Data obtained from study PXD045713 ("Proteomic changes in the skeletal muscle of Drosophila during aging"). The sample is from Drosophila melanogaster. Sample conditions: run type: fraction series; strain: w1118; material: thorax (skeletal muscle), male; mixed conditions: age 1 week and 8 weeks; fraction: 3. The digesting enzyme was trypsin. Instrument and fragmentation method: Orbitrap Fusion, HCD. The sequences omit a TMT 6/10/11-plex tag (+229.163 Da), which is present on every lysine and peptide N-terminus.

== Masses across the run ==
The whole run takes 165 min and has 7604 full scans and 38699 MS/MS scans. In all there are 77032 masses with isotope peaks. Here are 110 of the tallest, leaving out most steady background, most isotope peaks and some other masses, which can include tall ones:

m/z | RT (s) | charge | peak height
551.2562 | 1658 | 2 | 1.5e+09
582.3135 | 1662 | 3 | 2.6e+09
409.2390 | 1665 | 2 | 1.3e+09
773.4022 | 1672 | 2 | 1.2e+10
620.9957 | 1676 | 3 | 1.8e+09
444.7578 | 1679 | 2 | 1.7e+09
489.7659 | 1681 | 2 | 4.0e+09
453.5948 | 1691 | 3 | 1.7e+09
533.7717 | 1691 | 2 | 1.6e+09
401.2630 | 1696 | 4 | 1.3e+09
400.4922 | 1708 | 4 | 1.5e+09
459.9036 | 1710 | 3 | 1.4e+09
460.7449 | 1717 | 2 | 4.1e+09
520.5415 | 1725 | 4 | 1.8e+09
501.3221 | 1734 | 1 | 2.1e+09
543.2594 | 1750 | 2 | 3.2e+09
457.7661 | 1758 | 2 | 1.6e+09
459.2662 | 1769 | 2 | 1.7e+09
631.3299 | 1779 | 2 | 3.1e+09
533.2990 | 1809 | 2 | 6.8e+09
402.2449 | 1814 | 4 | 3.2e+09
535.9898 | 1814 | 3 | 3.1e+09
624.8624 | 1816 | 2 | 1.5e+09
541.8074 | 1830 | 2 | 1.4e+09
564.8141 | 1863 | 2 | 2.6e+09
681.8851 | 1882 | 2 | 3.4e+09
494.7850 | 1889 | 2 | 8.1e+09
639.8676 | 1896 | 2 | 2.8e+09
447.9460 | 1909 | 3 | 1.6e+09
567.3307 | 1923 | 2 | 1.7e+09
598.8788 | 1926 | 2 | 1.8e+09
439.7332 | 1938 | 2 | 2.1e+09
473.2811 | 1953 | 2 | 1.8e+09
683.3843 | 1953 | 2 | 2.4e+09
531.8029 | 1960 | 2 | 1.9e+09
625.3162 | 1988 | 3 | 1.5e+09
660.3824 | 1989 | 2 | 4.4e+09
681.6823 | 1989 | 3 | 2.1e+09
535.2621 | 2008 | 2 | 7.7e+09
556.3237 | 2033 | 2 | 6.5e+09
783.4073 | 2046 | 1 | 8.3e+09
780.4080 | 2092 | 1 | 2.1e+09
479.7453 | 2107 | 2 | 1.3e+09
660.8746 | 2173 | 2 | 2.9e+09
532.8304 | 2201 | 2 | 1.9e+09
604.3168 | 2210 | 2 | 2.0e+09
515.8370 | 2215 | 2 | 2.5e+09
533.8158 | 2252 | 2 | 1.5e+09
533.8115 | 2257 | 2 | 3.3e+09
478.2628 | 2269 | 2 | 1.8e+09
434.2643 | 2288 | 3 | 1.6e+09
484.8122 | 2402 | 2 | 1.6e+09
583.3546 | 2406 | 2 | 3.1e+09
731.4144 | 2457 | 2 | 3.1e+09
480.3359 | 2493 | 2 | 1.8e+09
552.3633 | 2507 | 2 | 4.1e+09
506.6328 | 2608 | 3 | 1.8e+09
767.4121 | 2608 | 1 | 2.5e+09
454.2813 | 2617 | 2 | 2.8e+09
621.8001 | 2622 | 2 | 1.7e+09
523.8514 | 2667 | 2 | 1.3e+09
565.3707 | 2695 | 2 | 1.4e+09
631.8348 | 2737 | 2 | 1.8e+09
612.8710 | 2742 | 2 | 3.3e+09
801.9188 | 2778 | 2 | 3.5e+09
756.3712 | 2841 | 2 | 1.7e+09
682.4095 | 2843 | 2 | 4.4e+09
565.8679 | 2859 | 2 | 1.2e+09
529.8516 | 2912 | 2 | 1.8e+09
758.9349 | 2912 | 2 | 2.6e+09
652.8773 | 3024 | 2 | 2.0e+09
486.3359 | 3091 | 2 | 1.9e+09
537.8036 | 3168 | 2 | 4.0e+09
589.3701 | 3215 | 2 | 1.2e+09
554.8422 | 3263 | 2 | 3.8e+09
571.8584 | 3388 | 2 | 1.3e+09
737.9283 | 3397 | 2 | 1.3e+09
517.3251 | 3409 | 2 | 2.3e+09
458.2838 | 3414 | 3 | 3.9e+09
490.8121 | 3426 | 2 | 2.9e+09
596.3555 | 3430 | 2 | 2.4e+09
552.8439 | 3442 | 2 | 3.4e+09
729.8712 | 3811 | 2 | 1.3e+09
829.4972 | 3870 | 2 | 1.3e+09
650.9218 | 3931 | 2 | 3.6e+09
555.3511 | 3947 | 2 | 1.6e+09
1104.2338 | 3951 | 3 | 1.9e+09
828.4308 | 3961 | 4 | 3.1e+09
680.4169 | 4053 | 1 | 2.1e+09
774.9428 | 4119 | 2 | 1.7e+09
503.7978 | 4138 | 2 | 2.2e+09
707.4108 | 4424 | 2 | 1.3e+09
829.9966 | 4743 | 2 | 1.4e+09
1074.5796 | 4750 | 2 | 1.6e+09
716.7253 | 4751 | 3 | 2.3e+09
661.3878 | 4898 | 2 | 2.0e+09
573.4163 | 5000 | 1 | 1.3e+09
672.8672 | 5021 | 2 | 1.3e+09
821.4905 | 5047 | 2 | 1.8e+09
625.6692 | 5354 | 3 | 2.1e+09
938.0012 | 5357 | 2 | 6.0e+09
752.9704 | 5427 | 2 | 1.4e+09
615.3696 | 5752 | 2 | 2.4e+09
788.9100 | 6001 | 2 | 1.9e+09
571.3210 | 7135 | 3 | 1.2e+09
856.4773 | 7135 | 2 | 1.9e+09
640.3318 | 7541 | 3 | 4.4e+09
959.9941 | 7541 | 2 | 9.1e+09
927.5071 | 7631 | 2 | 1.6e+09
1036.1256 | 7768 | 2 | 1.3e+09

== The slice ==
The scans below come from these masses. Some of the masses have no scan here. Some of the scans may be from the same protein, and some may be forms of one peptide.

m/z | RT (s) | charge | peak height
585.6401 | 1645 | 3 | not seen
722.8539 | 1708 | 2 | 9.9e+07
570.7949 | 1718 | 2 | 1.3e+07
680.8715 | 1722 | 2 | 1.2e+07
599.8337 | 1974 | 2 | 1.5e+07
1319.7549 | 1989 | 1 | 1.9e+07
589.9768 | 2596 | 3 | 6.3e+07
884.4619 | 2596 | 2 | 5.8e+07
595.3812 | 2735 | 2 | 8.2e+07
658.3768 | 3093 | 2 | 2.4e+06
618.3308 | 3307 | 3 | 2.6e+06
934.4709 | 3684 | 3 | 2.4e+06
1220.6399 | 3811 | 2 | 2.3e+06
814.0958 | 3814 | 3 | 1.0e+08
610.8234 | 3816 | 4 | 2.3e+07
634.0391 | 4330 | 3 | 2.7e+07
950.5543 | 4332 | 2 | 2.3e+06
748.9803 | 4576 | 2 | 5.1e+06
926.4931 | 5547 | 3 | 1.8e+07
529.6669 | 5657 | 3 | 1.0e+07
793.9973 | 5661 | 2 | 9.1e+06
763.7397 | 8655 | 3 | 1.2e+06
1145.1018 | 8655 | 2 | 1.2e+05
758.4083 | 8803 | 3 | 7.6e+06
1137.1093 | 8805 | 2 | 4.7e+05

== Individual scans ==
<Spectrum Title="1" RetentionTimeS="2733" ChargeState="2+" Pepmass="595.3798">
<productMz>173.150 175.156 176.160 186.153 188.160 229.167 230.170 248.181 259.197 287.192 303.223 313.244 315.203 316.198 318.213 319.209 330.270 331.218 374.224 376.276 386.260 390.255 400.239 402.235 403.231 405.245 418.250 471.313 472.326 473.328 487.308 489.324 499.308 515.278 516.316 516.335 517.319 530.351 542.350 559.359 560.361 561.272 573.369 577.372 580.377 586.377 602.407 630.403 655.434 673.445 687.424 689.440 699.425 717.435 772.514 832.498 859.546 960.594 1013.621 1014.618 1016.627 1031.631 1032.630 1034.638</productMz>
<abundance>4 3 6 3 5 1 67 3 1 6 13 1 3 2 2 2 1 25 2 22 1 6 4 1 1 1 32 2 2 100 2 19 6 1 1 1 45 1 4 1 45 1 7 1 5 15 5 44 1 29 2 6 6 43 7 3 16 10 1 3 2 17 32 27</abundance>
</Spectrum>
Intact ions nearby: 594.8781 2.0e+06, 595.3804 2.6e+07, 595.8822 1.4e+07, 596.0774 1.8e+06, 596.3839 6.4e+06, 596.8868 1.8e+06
Ion assignments:
ion	m/z
y2	473.328
intact tag	230.170
y3	560.361
b3	517.319
b4	630.403
b5	717.435
b2	418.250
y4	673.445
b1	331.218
y1	376.276
a3	489.324
y6	859.546
p-H2O++	586.377
a1	303.223
y5	772.514
b5-H2O	699.425
a5	689.440
b3-H2O	499.308
a2	390.255
a4	602.407
b2-H2O	400.239
y3-H2O	542.350
y4-H2O	655.434
Possible sequences:
1. TSVLSPK (prob. 0.99)

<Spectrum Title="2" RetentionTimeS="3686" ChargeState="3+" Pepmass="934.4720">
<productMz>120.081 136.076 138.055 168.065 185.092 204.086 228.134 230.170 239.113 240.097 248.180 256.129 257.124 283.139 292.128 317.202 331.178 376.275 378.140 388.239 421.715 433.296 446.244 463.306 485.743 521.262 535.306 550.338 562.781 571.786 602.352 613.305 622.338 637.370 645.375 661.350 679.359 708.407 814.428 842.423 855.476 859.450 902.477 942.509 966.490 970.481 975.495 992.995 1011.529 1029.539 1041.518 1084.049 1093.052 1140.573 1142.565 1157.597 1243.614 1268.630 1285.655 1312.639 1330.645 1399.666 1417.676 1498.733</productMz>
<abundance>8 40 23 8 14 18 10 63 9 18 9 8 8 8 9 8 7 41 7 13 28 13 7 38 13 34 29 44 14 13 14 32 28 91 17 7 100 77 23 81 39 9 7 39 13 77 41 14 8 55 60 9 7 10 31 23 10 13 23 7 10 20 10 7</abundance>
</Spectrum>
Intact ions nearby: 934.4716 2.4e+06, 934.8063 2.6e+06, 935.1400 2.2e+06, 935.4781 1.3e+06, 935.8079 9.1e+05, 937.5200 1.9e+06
Ion assignments:
ion	m/z
b5	679.359
y4	637.370
b6	842.423
y5	708.407
b7	970.481
intact tag	230.170
b8	1041.518
y8	1029.539
y3	550.338
y1	376.275
imm. Y	136.076
y7	942.509
y6	855.476
y2	463.306
b9	1142.565
b3	535.306
b4	622.338
a6	814.428
y9	1157.597
y10	1285.655
b12-H2O	1399.666
b2	388.239
y10-NH3	1268.630
b12	1417.676
b10	1243.614
y9-NH3	1140.573
VQ internal	228.134
b11	1330.645
YQ internal	292.128
QQ internal	257.124
b1	317.202
imm. F	120.081
y8-H2O	1011.529
b11-H2O	1312.639
b13-H2O	1498.733
b5-H2O	661.350
Possible sequences:
1. SAFSGYQATTSSVQQSSFASSSK (prob. 0.99)

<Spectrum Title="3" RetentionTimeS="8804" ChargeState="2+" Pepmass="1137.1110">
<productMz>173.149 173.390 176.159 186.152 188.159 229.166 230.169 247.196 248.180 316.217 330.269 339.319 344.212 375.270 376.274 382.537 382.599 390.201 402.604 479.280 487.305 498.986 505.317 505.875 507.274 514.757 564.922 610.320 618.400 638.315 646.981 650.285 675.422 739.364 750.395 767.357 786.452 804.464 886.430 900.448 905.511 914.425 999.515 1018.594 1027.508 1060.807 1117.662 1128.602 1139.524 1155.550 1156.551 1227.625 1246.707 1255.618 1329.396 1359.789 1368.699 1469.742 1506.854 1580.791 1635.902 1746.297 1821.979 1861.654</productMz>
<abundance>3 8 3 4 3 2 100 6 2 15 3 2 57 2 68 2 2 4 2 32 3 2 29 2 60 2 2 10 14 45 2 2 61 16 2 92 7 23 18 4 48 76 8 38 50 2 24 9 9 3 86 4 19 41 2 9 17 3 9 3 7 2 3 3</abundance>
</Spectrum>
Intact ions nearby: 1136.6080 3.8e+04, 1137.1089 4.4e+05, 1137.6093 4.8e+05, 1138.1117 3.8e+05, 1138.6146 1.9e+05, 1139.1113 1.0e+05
Ion assignments:
ion	m/z
intact tag	230.169
b4	767.357
b7	1156.551
b5	914.425
y1	376.274
y4	675.422
b2	507.274
b1	344.212
b6	1027.508
y6	905.511
b3	638.315
b8	1255.618
y7	1018.594
a2	479.280
y2	505.317
y8	1117.662
y5	804.464
y9	1246.707
a5	886.430
b9	1368.699
a4	739.364
a1	316.217
y3	618.400
a3	610.320
b7-NH3	1139.524
y11	1506.854
y10	1359.789
p-NH3++	1128.602
a6	999.515
y5-H2O	786.452
y12	1635.902
EFL internal	390.201
a8	1227.625
b10	1469.742
b11-H2O	1580.791
y2-H2O	487.305
Possible sequences:
1. NYMEFLEVLTEGLEK (prob. 0.99)

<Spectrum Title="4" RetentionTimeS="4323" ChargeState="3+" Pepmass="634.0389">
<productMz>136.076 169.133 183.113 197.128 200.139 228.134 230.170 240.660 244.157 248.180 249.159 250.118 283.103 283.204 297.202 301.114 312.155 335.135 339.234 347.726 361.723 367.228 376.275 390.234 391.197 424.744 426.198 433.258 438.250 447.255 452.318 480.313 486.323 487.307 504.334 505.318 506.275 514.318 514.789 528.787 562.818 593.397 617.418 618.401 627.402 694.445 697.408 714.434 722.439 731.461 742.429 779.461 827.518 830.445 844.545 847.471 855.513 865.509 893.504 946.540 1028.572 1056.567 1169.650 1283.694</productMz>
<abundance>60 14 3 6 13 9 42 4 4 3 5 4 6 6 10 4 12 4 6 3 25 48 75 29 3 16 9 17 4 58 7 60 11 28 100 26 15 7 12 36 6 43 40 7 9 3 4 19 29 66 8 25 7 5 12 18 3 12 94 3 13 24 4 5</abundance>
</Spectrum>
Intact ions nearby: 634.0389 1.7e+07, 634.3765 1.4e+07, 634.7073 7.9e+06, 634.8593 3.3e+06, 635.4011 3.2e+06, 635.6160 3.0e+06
Ion assignments:
ion	m/z
y2	504.334
b6	893.504
y1	376.275
y4	731.461
b2	480.313
imm. Y	136.076
b6++	447.255
b1	367.228
b3	593.397
intact tag	230.170
y3	617.418
b7++	528.787
b5++	390.234
b4	722.439
y2-NH3	487.307
b5	779.461
b4++	361.723
b7	1056.567
y4-NH3	714.434
LN-CO internal	200.139
a7	1028.572
y5	844.545
a6	865.509
y2-H2O	486.323
b3++	297.202
LN internal	228.134
y5-NH3	827.518
a2	452.318
a1	339.234
EGN-H2O internal	283.103
b9	1283.694
EGN internal	301.114
b2++	240.660
b8	1169.650
y2-NH3++	244.157
b6-H2O++	438.250
GNY internal	335.135
a4	694.445
NYL internal	391.197
Possible sequences:
1. HILEGNYLNIQK (prob. 0.99)

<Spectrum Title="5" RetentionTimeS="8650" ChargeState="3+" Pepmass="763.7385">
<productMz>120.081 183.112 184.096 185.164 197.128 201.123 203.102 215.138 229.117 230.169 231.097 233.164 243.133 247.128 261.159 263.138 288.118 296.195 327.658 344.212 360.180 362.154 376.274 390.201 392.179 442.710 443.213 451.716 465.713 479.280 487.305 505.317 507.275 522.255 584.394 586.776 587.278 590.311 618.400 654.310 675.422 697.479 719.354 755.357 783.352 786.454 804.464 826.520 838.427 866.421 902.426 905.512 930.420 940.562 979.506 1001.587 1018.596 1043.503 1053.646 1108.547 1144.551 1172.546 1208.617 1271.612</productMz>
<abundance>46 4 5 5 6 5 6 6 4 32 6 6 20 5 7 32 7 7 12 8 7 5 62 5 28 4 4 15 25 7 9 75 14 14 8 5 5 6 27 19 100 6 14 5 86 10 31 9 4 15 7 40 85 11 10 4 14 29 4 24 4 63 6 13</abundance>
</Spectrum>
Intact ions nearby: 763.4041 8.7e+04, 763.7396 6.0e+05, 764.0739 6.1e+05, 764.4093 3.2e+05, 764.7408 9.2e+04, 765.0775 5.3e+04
Against scan 3, this peptide measures about 15.99 Da heavier. Recurring here: scan 3's b2, y1, y2, y3, y4, y5, y6 and y7. Shifted by that mass: that scan's b3 to 654.310, b4 to 783.352, b5 to 930.420, b6 to 1043.503, b7 to 1172.546.
Ion assignments:
ion	m/z
y4	675.422
b4	783.352
b5	930.420
y2	505.317
b7	1172.546
y1	376.274
imm. F	120.081
y6	905.512
intact tag	230.169
y5	804.464
b6	1043.503
y3	618.400
b7-CH4SO	1108.547
LE internal	243.133
b3	654.310
b5-CH4SO	866.421
y7	1018.596
b2	507.275
b4-CH4SO	719.354
b8	1271.612
b6-CH4SO	979.506
y5-H2O	786.454
y2-H2O	487.305
b1	344.212
a2	479.280
TEG internal	288.118
a5	902.426
FL internal	261.159
LT internal	215.138
b3-CH4SO	590.311
TE-CO internal	203.102
TE internal	231.097
LT-H2O internal	197.128
FL-CO internal	233.164
a4	755.357
EFL internal	390.201
EV-CO internal	201.123
a7	1144.551
EV internal	229.117
Possible sequences:
1. NYM[+15.9949]EFLEVLTEGLEK (prob. 0.99)

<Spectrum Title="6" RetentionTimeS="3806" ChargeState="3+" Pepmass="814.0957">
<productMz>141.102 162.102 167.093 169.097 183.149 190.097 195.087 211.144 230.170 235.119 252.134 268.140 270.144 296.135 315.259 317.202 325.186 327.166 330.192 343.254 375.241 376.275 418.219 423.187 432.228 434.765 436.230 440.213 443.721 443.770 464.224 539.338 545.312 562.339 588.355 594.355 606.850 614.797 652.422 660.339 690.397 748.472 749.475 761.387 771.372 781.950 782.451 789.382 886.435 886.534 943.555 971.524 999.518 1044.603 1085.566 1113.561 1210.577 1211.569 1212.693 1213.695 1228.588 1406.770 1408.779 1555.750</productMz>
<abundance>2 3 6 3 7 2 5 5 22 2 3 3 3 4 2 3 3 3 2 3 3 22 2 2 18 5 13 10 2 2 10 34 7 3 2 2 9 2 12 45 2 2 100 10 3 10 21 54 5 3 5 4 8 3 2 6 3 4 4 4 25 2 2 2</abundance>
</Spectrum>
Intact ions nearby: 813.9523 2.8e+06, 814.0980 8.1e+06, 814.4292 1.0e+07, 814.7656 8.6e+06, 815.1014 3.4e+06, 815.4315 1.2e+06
Ion assignments:
ion	m/z
y4	749.475
b5	789.382
b4	660.339
y2	539.338
b9	1228.588
y1	376.275
intact tag	230.170
b2	432.228
y3	652.422
a5	761.387
PATGH internal	464.224
PLND internal	440.213
y9++	606.850
b7	999.518
PL-CO internal	183.149
b3	545.312
b8	1113.561
GH-CO internal	167.093
PL internal	211.144
y6	943.555
GH internal	195.087
b6	886.435
b9-NH3	1211.569
TGH internal	296.135
y9 M+1	1213.695
y9	1212.693
a7	971.524
PLN internal	325.186
PA internal	169.097
b1	317.202
y7	1044.603
b9-H2O	1210.577
y4++	375.241
PAT-H2O internal	252.134
PATG internal	327.166
PAT internal	270.144
y5	886.534
b5-H2O	771.372
HP internal	235.119
y5++	443.770
PA-CO internal	141.102
a8	1085.566
Possible sequences:
1. SDLDEPLNDPATGHPIYK (prob. 0.99)

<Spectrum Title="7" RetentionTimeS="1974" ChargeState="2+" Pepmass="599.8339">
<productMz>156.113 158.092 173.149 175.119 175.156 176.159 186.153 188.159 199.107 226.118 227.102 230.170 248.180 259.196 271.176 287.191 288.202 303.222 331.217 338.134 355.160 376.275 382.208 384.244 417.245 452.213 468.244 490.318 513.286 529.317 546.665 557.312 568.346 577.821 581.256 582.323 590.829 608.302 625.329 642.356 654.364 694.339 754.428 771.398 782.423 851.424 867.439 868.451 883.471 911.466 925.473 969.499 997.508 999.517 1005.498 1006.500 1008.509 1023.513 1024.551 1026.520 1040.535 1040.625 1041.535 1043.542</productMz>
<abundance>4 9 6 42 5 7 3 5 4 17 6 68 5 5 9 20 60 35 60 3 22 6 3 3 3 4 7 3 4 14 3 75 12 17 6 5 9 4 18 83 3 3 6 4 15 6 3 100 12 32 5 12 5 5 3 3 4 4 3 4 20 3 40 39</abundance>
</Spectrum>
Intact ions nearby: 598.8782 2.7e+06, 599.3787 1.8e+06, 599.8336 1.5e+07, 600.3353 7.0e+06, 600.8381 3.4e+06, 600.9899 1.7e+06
Ion assignments:
ion	m/z
y7	868.451
y5	642.356
b3	557.312
intact tag	230.170
y2	288.202
b1	331.217
y1	175.119
a1	303.222
b6	911.466
EPQ internal	355.160
y5-NH3	625.329
PQ internal	226.118
b5	782.423
a3	529.317
a6	883.471
p-H2O++	590.829
y2-NH3	271.176
y1-NH3	158.092
PQEL internal	468.244
y7-NH3	851.424
PEPQE internal	581.256
PE internal	227.102
a5	754.428
y6	771.398
PE-CO internal	199.107
PEPQ internal	452.213
y3	417.245
b7	1024.551
b4	654.364
PEPQEL internal	694.339
Possible sequences:
1. TPEPQELR (prob. 0.99)

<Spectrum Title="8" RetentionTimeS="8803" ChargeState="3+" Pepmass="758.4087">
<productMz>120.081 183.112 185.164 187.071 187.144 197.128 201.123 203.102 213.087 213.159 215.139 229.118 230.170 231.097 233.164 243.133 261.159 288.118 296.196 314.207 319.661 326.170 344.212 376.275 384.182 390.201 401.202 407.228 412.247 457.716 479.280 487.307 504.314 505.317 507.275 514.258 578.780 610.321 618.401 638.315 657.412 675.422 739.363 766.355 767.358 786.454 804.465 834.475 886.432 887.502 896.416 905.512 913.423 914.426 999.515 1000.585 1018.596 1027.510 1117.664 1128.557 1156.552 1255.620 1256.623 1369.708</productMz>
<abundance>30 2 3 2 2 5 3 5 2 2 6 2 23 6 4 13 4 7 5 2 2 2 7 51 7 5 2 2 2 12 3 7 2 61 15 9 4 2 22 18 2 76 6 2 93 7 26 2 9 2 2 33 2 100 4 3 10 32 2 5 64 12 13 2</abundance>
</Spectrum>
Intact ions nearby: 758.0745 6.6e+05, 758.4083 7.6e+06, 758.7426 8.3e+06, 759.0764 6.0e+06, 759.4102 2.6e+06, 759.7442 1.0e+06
Same neutral mass as scan 3, in a different charge state and at about the same time. The peaks in common include scan 3's y1, y2, y3, y4, y5, y6, y7 and y8.
Ion assignments:
ion	m/z
b5	914.426
b4	767.358
y4	675.422
b7	1156.552
y2	505.317
y1	376.275
y6	905.512
b6	1027.510
imm. F	120.081
y5	804.465
intact tag	230.170
y3	618.401
b3	638.315
b2	507.275
b8 M+1	1256.623
LE internal	243.133
b8	1255.620
y7	1018.596
a5	886.432
y5-H2O	786.454
y2-H2O	487.307
b1	344.212
TEG internal	288.118
TE internal	231.097
a4	739.363
LT internal	215.139
a7	1128.557
LT-H2O internal	197.128
VLT-H2O internal	296.196
EFL internal	390.201
TE-CO internal	203.102
FL internal	261.159
FL-CO internal	233.164
a6	999.515
y7-H2O	1000.585
EV-CO internal	201.123
VL-CO internal	185.164
a2	479.280
EV internal	229.118
y4-H2O	657.412
b5-H2O	896.416
y8	1117.664
y6-H2O	887.502
VL internal	213.159
a3	610.321
LT-CO internal	187.144
LTEG internal	401.202
TE-H2O internal	213.087
EG internal	187.071
VLT internal	314.207
Possible sequences:
1. NYMEFLEVLTEGLEK (prob. 0.99)

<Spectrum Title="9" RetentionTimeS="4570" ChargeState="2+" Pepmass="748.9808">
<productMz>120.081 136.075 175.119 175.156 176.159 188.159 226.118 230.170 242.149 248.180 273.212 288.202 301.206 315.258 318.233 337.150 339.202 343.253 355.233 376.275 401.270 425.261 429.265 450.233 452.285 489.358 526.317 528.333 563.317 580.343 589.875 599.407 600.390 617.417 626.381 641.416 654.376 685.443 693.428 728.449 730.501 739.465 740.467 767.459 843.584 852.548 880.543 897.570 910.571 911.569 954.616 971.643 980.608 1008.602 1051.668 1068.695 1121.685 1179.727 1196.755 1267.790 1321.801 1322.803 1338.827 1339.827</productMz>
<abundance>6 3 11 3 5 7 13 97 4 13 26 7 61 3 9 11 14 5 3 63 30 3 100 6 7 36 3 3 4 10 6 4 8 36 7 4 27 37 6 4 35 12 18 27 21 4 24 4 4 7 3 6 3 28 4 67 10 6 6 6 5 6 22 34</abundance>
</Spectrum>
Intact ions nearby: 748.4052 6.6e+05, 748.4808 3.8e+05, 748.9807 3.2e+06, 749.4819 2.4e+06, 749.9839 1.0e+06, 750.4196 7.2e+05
Ion assignments:
ion	m/z
b2	429.265
intact tag	230.170
y7	1068.695
y1	376.275
b1	301.206
y3	617.417
y2	489.358
y4	730.501
a2	401.270
b7	1008.602
b4	654.376
b5	767.459
a1	273.212
b6	880.543
y5	843.584
p-NH3++	740.467
PQL internal	339.202
QP internal	226.118
a5	739.465
PQLLQ internal	580.343
b8	1121.685
y3-NH3	600.390
a4	626.381
PQLL internal	452.285
y6	971.643
y8	1196.755
y8-NH3	1179.727
PQLLQI internal	693.428
a6	852.548
y7-NH3	1051.668
QL internal	242.149
y3-H2O	599.407
y6-NH3	954.616
a7	980.608
QLL internal	355.233
b3	526.317
Possible sequences:
1. AQPQLLQIK (prob. 0.99)

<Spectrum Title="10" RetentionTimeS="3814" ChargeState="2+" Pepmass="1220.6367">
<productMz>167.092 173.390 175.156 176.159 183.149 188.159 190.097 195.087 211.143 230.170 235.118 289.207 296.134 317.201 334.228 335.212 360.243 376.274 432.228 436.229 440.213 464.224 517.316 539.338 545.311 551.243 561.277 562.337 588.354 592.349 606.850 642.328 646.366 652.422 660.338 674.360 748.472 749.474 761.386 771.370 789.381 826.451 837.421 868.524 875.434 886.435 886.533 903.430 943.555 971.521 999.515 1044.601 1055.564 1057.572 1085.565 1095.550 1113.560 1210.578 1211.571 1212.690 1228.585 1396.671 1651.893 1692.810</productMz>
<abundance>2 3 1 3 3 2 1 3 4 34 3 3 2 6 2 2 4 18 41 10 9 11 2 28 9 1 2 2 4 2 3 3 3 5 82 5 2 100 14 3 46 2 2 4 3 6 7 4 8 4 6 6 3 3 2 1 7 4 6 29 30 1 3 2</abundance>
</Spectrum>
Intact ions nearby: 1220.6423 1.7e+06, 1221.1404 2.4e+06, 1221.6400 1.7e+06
Same neutral mass as scan 6, in a different charge state and at about the same time. Shared peaks include scan 6's y2, y3, y4, y5, y6, y7, y9 and y9++.
Ion assignments:
ion	m/z
y4	749.474
b4	660.338
b5	789.381
b2	432.228
intact tag	230.170
b9	1228.585
y9	1212.690
y2	539.338
y1	376.274
a5	761.386
PATGH internal	464.224
b3	545.311
PLND internal	440.213
y6	943.555
b8	1113.560
y5	886.533
b6	886.435
b1	317.201
y7	1044.601
b9-H2O M+1	1211.571
b7	999.515
y3	652.422
a7	971.521
b9-H2O	1210.578
PL internal	211.143
PL-CO internal	183.149
y13	1651.893
b4-H2O	642.328
HP internal	235.118
y9++	606.850
b5-H2O	771.370
GH internal	195.087
a1	289.207
PATGHP internal	561.277
a3	517.316
GH-CO internal	167.092
a8	1085.565
TGH internal	296.134
y13++	826.451
b11	1396.671
b8-H2O	1095.550
Possible sequences:
1. SDLDEPLNDPATGHPIYK (prob. 0.99)

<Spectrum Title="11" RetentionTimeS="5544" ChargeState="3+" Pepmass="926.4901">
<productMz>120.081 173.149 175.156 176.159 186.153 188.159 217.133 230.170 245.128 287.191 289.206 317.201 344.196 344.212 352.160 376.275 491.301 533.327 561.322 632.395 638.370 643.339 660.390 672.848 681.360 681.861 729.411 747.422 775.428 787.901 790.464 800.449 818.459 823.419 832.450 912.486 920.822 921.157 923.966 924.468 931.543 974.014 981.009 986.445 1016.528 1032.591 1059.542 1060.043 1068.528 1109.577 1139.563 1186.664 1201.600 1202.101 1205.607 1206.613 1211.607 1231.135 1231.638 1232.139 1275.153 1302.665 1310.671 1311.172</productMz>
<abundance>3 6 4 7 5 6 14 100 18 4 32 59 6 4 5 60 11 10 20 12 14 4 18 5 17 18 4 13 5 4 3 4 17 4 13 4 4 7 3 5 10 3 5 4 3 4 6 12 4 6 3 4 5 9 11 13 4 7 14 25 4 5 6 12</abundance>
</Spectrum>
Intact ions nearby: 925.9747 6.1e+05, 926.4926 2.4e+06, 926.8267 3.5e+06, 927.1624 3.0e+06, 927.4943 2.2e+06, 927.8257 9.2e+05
Ion assignments:
ion	m/z
intact tag	230.170
y1	376.275
b1	317.201
a1	289.206
y20++ M+2	1232.139
b3	561.322
y9++ M+1	681.861
b4	660.390
PF internal	245.128
y9++	681.360
b6	818.459
y3	638.370
PF-CO internal	217.133
y20++ M+1	1231.638
y5	832.450
y8 M+1	1206.613
b5	747.422
a4	632.395
y17++ M+1	1060.043
y2	491.301
y8	1205.607
a3	533.327
b7	931.543
b20++ M+1	1202.101
p-NH3+++ M+1	921.157
y20++	1231.135
PFV internal	344.196
y17++	1059.542
y4	775.428
y14++ M+1	924.468
y9-NH3++	672.848
b20++	1201.600
b8	1032.591
b5-H2O	729.411
p-NH3+++	920.822
b6-H2O	800.449
b10-H2O	1186.664
a6	790.464
y14++	923.966
imm. F	120.081
Possible sequences:
1. SPFVSALTTAPDRPFEGHFDK (prob. 0.99)

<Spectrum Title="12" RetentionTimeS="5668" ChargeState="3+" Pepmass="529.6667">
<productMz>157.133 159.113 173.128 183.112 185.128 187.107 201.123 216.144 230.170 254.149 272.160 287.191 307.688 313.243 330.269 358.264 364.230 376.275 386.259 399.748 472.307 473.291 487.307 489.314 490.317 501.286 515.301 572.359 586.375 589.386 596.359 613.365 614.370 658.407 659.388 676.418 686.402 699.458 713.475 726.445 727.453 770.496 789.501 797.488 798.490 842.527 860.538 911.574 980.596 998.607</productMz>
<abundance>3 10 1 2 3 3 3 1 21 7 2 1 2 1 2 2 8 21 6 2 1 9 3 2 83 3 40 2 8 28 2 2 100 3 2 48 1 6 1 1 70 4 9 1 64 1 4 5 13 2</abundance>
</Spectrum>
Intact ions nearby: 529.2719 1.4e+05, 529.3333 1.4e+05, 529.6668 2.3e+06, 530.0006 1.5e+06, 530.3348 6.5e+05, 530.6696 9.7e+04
Ion assignments:
ion	m/z
b4	614.370
y2	490.317
b5	727.453
b6	798.490
y4	676.418
b3	515.301
y3	589.386
y1	376.275
intact tag	230.170
b8-H2O	980.596
SV-CO internal	159.113
y2-NH3	473.291
y5	789.501
a4	586.375
ALS-H2O internal	254.149
a5	699.458
b2	386.259
b7	911.574
y6	860.538
a6	770.496
SV internal	187.107
LA-CO internal	157.133
LA internal	185.128
LS internal	201.123
y4-H2O	658.407
LS-H2O internal	183.112
b4-H2O	596.359
y4-NH3	659.388
a2	358.264
b8	998.607
y3-NH3	572.359
ALS internal	272.160
y2-H2O	472.307
b1	287.191
LS-CO internal	173.128
y6-H2O	842.527
Possible sequences:
1. GVEVLALSVNK (prob. 0.99)

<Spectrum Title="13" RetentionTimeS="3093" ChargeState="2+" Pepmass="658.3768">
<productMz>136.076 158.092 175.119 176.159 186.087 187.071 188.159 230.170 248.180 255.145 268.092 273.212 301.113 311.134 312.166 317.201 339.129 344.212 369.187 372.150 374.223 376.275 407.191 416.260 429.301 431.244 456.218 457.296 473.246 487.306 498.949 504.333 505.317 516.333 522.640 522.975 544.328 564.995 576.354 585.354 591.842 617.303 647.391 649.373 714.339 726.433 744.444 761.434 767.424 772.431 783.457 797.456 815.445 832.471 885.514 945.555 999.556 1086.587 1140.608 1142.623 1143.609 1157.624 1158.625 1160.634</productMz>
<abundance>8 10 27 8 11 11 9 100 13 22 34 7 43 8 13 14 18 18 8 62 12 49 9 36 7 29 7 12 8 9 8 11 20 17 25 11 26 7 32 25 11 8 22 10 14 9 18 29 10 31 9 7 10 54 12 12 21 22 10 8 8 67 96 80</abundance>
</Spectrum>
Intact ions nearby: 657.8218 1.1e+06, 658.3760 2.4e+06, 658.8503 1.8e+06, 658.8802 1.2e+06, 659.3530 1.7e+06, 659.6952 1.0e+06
Ion assignments:
ion	m/z
intact tag	230.170
y8	772.431
b2	431.244
y1	175.119
b3	544.328
y2-NH3	255.145
y10	999.556
b5	744.444
a3	516.333
b1	317.201
y3-NH3	312.166
y9	885.514
y1-NH3	158.092
p-H2O++	649.373
b5-H2O	726.433
y5	473.246
y4-NH3	369.187
y5-NH3	456.218
Possible sequences:
1. SNILSVSGGPR (prob. 0.90)

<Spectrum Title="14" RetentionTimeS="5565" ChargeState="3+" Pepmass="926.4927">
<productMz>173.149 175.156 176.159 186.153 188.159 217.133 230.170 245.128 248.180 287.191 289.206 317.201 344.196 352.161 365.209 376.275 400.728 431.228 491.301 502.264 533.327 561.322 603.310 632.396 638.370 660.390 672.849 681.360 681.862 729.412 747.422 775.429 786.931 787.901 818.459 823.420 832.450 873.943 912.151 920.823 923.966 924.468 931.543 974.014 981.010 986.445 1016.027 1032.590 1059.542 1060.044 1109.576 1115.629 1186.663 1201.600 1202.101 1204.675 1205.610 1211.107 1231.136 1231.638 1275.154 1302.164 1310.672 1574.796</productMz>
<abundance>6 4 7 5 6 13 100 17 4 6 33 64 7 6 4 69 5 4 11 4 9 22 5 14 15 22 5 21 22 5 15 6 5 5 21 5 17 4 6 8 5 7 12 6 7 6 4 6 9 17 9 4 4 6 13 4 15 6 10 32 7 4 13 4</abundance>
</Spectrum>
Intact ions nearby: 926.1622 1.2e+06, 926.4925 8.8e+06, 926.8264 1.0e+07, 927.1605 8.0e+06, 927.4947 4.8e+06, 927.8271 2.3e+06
Same precursor as scan 11 and at about the same time. The peaks in common include that scan's y3, y4, y5, y8, y9++, y14++, y17++ and y20++.
Ion assignments:
ion	m/z
intact tag	230.170
y1	376.275
b1	317.201
a1	289.206
b4	660.390
b3	561.322
y9++ M+1	681.862
b6	818.459
y9++	681.360
PF internal	245.128
y5	832.450
y17++ M+1	1060.044
y8	1205.610
b5	747.422
y3	638.370
a4	632.396
b20++ M+1	1202.101
PF-CO internal	217.133
b7	931.543
y2	491.301
y20++	1231.136
a3	533.327
y17++	1059.542
p-NH3+++	920.823
PFV internal	344.196
y14++ M+1	924.468
b20++	1201.600
b8	1032.590
y4	775.429
y14++	923.966
y9-NH3++	672.849
b13++	786.931
y8++	603.310
b5-H2O	729.412
b10	1204.675
PFVS internal	431.228
y16++	1016.027
b9-H2O	1115.629
b10-H2O	1186.663
PFVSA internal	502.264
Possible sequences:
1. SPFVSALTTAPDRPFEGHFDK (prob. 0.99)

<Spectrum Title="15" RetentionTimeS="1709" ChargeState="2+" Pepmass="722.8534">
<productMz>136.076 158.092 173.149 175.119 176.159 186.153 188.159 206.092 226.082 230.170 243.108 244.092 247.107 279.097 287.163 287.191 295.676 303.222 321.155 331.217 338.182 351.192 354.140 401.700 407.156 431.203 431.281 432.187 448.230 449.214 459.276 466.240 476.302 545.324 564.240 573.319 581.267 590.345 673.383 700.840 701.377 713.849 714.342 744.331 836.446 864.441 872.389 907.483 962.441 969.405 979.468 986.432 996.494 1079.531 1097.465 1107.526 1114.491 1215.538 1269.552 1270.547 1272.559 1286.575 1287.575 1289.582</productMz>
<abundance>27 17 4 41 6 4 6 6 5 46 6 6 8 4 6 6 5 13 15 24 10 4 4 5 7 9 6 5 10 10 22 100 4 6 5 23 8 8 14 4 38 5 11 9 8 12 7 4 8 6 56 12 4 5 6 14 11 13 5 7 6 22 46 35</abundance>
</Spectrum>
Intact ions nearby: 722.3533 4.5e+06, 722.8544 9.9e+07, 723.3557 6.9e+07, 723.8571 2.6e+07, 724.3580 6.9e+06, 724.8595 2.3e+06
Ion assignments:
ion	m/z
y3	466.240
b6	979.468
intact tag	230.170
y1	175.119
b4	701.377
imm. Y	136.076
b1	331.217
b3	573.319
b2	459.276
y1-NH3	158.092
y2-NH3	321.155
a4	673.383
b7	1107.526
a1	303.222
b5	864.441
y7	986.432
p-NH3++	714.342
y8	1114.491
y2	338.182
y3-NH3	449.214
y3-H2O	448.230
y5	744.331
b6-NH3	962.441
a5	836.446
y4	581.267
y6	872.389
QYD internal	407.156
QN internal	243.108
DQ internal	244.092
a3	545.324
y7-NH3	969.405
y8-NH3	1097.465
a2	431.281
a7	1079.531
p-H2O++	713.849
y4-NH3	564.240
YD internal	279.097
Possible sequences:
1. TQNQYDQYR (prob. 0.99)

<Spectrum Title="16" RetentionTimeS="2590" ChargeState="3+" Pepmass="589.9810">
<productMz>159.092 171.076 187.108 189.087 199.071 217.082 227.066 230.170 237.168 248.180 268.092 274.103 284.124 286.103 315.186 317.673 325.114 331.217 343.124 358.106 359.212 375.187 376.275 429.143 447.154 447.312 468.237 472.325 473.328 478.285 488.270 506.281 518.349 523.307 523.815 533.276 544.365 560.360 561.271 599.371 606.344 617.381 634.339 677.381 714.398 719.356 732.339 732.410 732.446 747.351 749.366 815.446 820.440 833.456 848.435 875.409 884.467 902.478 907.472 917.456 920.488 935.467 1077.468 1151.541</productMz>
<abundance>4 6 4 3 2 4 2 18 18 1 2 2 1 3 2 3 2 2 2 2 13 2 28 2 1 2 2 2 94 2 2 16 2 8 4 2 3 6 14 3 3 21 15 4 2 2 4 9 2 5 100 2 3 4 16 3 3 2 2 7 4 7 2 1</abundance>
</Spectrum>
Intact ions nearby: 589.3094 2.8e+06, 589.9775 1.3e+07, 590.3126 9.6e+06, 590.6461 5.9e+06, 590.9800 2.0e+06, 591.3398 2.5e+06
Ion assignments:
ion	m/z
b4	749.366
y2	473.328
y1	376.275
y4	617.381
y2++	237.168
intact tag	230.170
b5	848.435
b2	506.281
b3	634.339
b1	359.212
y5	732.410
b6-H2O	917.456
b6	935.467
y3	560.360
ST-H2O internal	171.076
y7	920.488
y6	833.456
b4-NH3	732.339
TD internal	217.082
VS internal	187.108
a5	820.440
y4-H2O	599.371
a3	606.344
p++	884.467
ST internal	189.087
a2	478.285
y5-H2O	714.398
TDG internal	274.103
y7-H2O	902.478
TD-H2O internal	199.071
a1	331.217
b2-H2O	488.270
y6-H2O	815.446
a6	907.472
b8	1151.541
Possible sequences:
1. EFQDVSTDGSPK (prob. 0.90)
Likely interfering peptide: DSEWQSDM[+15.9949]APK/3 at m/z 589.96, with y3 544.365, b3 561.271, b4 747.351, b5 875.409, b7 1077.468

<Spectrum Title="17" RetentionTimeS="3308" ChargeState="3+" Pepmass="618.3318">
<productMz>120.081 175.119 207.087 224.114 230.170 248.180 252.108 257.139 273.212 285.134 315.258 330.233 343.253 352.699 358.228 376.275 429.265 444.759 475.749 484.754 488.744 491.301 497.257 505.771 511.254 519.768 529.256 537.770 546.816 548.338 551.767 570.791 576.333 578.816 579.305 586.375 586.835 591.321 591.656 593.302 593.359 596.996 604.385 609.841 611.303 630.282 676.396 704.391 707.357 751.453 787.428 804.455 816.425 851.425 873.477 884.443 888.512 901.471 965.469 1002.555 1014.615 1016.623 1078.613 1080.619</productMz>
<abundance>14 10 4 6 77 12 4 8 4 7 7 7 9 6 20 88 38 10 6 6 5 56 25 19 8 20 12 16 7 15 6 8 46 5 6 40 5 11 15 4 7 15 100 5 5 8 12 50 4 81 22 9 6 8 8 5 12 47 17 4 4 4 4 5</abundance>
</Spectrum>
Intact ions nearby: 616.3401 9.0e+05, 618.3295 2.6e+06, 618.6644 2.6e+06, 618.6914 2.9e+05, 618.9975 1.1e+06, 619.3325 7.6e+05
Ion assignments:
ion	m/z
y3	604.385
y1	376.275
y4	751.453
intact tag	230.170
y2	491.301
b4	704.391
b6-CH4SO	901.471
b3	576.333
y3-H2O	586.375
b2	429.265
b5-CH4SO	787.428
b1	358.228
b6	965.469
p-CH4SO+++	596.996
a3	548.338
imm. F	120.081
y5	888.512
a4	676.396
y5++	444.759
b5	851.425
HF-CO internal	257.139
HF internal	285.134
a1	330.233
b7++	551.767
NH-CO internal	224.114
y6	1002.555
NH internal	252.108
Possible sequences:
1. QAFQM[+15.9949]NHFLDK (prob. 0.99)

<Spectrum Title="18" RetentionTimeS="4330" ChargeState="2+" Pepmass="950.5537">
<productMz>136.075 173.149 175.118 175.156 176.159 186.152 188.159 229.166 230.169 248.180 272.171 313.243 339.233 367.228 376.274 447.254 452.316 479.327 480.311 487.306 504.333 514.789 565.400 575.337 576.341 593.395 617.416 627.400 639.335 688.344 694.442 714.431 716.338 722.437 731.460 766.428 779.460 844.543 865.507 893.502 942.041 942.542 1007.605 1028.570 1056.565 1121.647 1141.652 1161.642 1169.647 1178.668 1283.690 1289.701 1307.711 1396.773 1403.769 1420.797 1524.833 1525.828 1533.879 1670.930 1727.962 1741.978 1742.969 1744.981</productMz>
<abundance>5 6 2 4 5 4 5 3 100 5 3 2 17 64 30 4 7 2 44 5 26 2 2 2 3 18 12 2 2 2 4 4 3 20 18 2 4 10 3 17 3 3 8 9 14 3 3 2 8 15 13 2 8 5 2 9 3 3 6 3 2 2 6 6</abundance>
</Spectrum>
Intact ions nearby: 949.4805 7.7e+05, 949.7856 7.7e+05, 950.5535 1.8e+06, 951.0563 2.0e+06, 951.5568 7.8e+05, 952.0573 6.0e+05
Same neutral mass as scan 4, in a different charge state and at about the same time. Recurring here: that scan's b7, b8, b9, y1, y2, y3, y4 and y5.
Ion assignments:
ion	m/z
intact tag	230.169
b1	367.228
b2	480.311
y1	376.274
y2	504.333
b4	722.437
y4	731.460
b3	593.395
a1	339.233
b6	893.502
y8	1178.668
b7	1056.565
b9	1283.690
y3	617.416
y5	844.543
y10	1420.797
a7	1028.570
y9	1307.711
b8	1169.647
y6	1007.605
a2	452.316
y11	1533.879
b10	1396.773
y2-NH3	487.306
imm. Y	136.075
b5	779.460
y4-NH3	714.431
a4	694.442
b6++	447.254
y7	1121.647
p-NH3++ M+1	942.542
a6	865.507
b11 M+1	1525.828
a8	1141.652
b11	1524.833
p-NH3++	942.041
y9-H2O	1289.701
y10-NH3	1403.769
y8-NH3	1161.642
a3	565.400
Possible sequences:
1. HILEGNYLNIQK (prob. 0.99)

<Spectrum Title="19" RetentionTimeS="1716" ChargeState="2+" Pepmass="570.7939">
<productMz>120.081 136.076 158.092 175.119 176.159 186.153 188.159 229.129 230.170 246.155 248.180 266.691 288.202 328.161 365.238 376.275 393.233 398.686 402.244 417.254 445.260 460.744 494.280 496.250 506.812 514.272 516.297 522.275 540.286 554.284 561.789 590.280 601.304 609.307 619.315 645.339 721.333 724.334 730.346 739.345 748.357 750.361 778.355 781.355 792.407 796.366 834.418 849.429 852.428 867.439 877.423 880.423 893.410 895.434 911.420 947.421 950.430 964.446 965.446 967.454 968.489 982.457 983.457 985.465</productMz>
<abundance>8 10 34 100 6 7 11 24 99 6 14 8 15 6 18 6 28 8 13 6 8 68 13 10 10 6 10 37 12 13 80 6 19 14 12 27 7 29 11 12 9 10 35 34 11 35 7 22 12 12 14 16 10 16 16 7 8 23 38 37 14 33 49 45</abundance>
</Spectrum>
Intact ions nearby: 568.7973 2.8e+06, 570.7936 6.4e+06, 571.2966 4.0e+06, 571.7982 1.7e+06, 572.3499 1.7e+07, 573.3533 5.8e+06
Ion assignments:
ion	m/z
y1	175.119
intact tag	230.170
p-H2O++	561.789
y1-NH3	158.092
b4	645.339
b5	792.407
y4	496.250
b3	516.297
b2	445.260
imm. F	120.081
Possible sequences:
1. SQAEFSSR (prob. 0.98)

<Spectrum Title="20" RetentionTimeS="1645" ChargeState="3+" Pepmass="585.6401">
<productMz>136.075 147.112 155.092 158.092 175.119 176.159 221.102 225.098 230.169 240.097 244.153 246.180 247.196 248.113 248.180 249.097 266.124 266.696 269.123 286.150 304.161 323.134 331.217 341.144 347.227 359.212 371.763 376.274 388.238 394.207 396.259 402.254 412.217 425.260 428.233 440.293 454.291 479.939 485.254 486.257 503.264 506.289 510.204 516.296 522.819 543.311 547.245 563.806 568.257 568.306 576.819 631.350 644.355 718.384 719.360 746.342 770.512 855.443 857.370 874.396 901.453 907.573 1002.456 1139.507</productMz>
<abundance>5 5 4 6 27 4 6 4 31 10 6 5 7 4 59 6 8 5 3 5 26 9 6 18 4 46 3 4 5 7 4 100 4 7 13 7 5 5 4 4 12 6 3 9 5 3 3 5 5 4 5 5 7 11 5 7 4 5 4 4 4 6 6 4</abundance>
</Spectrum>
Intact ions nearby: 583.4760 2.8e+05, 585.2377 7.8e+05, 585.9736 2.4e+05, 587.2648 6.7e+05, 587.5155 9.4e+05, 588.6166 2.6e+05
Ion assignments:
ion	m/z
intact tag	230.169
y1	175.119
y6	718.384
b3	516.296
b4	644.355
y1-NH3	158.092
y7	855.443
y5	631.350
b2	388.238
y2-NH3	286.150
Possible sequences:
1. GTQQQQHSQVTQR (prob. 0.90)

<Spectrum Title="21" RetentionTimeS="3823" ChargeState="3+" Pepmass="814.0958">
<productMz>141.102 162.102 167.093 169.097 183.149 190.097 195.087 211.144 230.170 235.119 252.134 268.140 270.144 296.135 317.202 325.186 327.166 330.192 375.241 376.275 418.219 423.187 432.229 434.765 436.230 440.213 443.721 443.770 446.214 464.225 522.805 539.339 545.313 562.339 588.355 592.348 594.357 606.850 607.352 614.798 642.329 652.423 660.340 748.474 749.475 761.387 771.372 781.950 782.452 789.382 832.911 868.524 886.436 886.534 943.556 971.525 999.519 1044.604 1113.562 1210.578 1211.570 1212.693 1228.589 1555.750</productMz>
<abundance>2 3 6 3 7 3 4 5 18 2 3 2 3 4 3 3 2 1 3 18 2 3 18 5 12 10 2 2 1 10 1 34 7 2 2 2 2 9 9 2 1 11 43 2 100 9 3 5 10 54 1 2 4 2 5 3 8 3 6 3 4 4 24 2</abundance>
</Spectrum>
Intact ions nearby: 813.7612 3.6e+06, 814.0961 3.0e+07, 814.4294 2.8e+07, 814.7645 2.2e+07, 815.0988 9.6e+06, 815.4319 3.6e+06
Same precursor as scan 6 and at about the same time. Recurring here: scan 6's y4, y4++, y5, y5++, y6, y7, y9 and y9++.
Ion assignments:
ion	m/z
y4	749.475
b5	789.382
b4	660.340
y2	539.339
b9	1228.589
y1	376.275
b2	432.229
intact tag	230.170
y3	652.423
PATGH internal	464.225
PLND internal	440.213
a5	761.387
y9++ M+1	607.352
y9++	606.850
b7	999.519
PL-CO internal	183.149
b3	545.313
GH-CO internal	167.093
b8	1113.562
PL internal	211.144
y6	943.556
b6	886.436
GH internal	195.087
TGH internal	296.135
y9	1212.693
b9-NH3	1211.570
PLN internal	325.186
a7	971.525
y4++	375.241
PAT-H2O internal	252.134
PA internal	169.097
b1	317.202
y7	1044.604
PAT internal	270.144
b9-H2O	1210.578
b5-H2O	771.372
HP internal	235.119
y5++	443.770
PATG internal	327.166
y5	886.534
PA-CO internal	141.102
b4-H2O	642.329
y7++	522.805
Possible sequences:
1. SDLDEPLNDPATGHPIYK (prob. 0.99)

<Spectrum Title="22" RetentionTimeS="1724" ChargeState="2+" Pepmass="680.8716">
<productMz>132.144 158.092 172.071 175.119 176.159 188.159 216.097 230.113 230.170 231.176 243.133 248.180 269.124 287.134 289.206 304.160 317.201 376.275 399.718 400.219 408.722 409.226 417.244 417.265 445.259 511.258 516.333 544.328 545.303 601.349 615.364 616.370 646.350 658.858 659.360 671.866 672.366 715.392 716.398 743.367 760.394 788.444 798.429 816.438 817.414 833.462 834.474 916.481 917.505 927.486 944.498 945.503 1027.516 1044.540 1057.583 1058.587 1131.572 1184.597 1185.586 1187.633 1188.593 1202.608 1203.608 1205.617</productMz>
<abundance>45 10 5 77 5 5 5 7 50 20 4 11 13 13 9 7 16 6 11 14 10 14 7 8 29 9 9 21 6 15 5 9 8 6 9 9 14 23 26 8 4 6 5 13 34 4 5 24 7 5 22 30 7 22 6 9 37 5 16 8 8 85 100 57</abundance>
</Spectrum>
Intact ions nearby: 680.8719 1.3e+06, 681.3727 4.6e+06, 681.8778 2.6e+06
Ion assignments:
ion	m/z
y1	175.119
intact tag	230.170
y7	817.414
b2	445.259
y8	916.481
b5	715.392
b7	944.498
y9	1044.540
b3	544.328
b1	317.201
b4	601.349
y3-NH3	400.219
p-H2O++ M+1	672.366
y2-NH3	287.134
b6	816.438
y1-NH3	158.092
a3	516.333
a1	289.206
p-H2O++	671.866
y5	646.350
y6-NH3	743.367
a2	417.265
y3	417.244
y2	304.160
y9-NH3	1027.516
TQ internal	230.113
y4	545.303
b8	1057.583
a6	788.444
GN internal	172.071
b6-H2O	798.429
NT internal	216.097
IE internal	243.133
y6	760.394
Possible sequences:
1. SQVGNTQIER (prob. 0.99)

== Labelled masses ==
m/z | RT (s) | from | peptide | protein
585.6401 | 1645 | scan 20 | GTQQQQHSQVTQR | Zasp52
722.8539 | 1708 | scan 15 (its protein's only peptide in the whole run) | TQNQYDQYR | Tsf2 (rests on one peptide)
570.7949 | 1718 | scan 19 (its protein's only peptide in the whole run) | SQAEFSSR | Ubr1 (rests on one peptide)
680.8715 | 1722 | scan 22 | SQVGNTQIER | Zasp52
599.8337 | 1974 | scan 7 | TPEPQELR | Zasp52
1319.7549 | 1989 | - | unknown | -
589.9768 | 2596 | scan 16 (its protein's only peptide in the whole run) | EFQDVSTDGSPK | hts (or a close relative) (rests on one peptide)
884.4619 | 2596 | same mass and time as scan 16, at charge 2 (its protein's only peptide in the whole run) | EFQDVSTDGSPK | hts (or a close relative) (rests on one peptide)
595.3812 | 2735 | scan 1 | TSVLSPK | RE65032p (Q6AWP5)
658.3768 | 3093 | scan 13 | SNILSVSGGPR | Zasp52
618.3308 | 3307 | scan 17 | QAFQM[+15.9949]NHFLDK | RE65032p (Q6AWP5)
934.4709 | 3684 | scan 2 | SAFSGYQATTSSVQQSSFASSSK | Zasp52
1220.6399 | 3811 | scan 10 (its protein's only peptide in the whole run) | SDLDEPLNDPATGHPIYK | Vha100-2 (rests on one peptide)
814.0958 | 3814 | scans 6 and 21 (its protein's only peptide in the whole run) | SDLDEPLNDPATGHPIYK | Vha100-2 (rests on one peptide)
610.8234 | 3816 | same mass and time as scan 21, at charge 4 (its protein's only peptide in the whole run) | SDLDEPLNDPATGHPIYK | Vha100-2 (rests on one peptide)
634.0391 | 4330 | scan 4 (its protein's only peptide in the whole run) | HILEGNYLNIQK | GM17572p (C4IXV9) (rests on one peptide)
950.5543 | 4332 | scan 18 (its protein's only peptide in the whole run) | HILEGNYLNIQK | GM17572p (C4IXV9) (rests on one peptide)
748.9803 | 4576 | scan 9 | AQPQLLQIK | Zasp52
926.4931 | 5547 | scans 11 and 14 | SPFVSALTTAPDRPFEGHFDK | Zasp52
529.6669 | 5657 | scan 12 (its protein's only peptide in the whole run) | GVEVLALSVNK | Uncharacterized protein, isoform A (Q9VZI4) (rests on one peptide)
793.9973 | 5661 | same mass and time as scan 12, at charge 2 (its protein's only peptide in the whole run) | GVEVLALSVNK | Uncharacterized protein, isoform A (Q9VZI4) (rests on one peptide)
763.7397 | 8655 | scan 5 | NYM[+15.9949]EFLEVLTEGLEK | kcc
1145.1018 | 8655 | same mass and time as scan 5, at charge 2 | NYM[+15.9949]EFLEVLTEGLEK | kcc
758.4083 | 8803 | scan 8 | NYMEFLEVLTEGLEK | kcc
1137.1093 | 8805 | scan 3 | NYMEFLEVLTEGLEK | kcc

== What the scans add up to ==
- Scans 1 and 17: 2 peptides of RE65032p (Q6AWP5). These scans cover residues 62-72 and 91-97 of its 841 residues.
- Scans 2, 7, 9, 11, 13, 14, 20 and 22: 7 peptides of PDZ and LIM domain protein Zasp (Zasp52, A1ZA47). These scans cover residues 2-10, 992-1012, 1246-1258, 1420-1427, 1586-1596, 1667-1676 and 1831-1853 of its 2194 residues.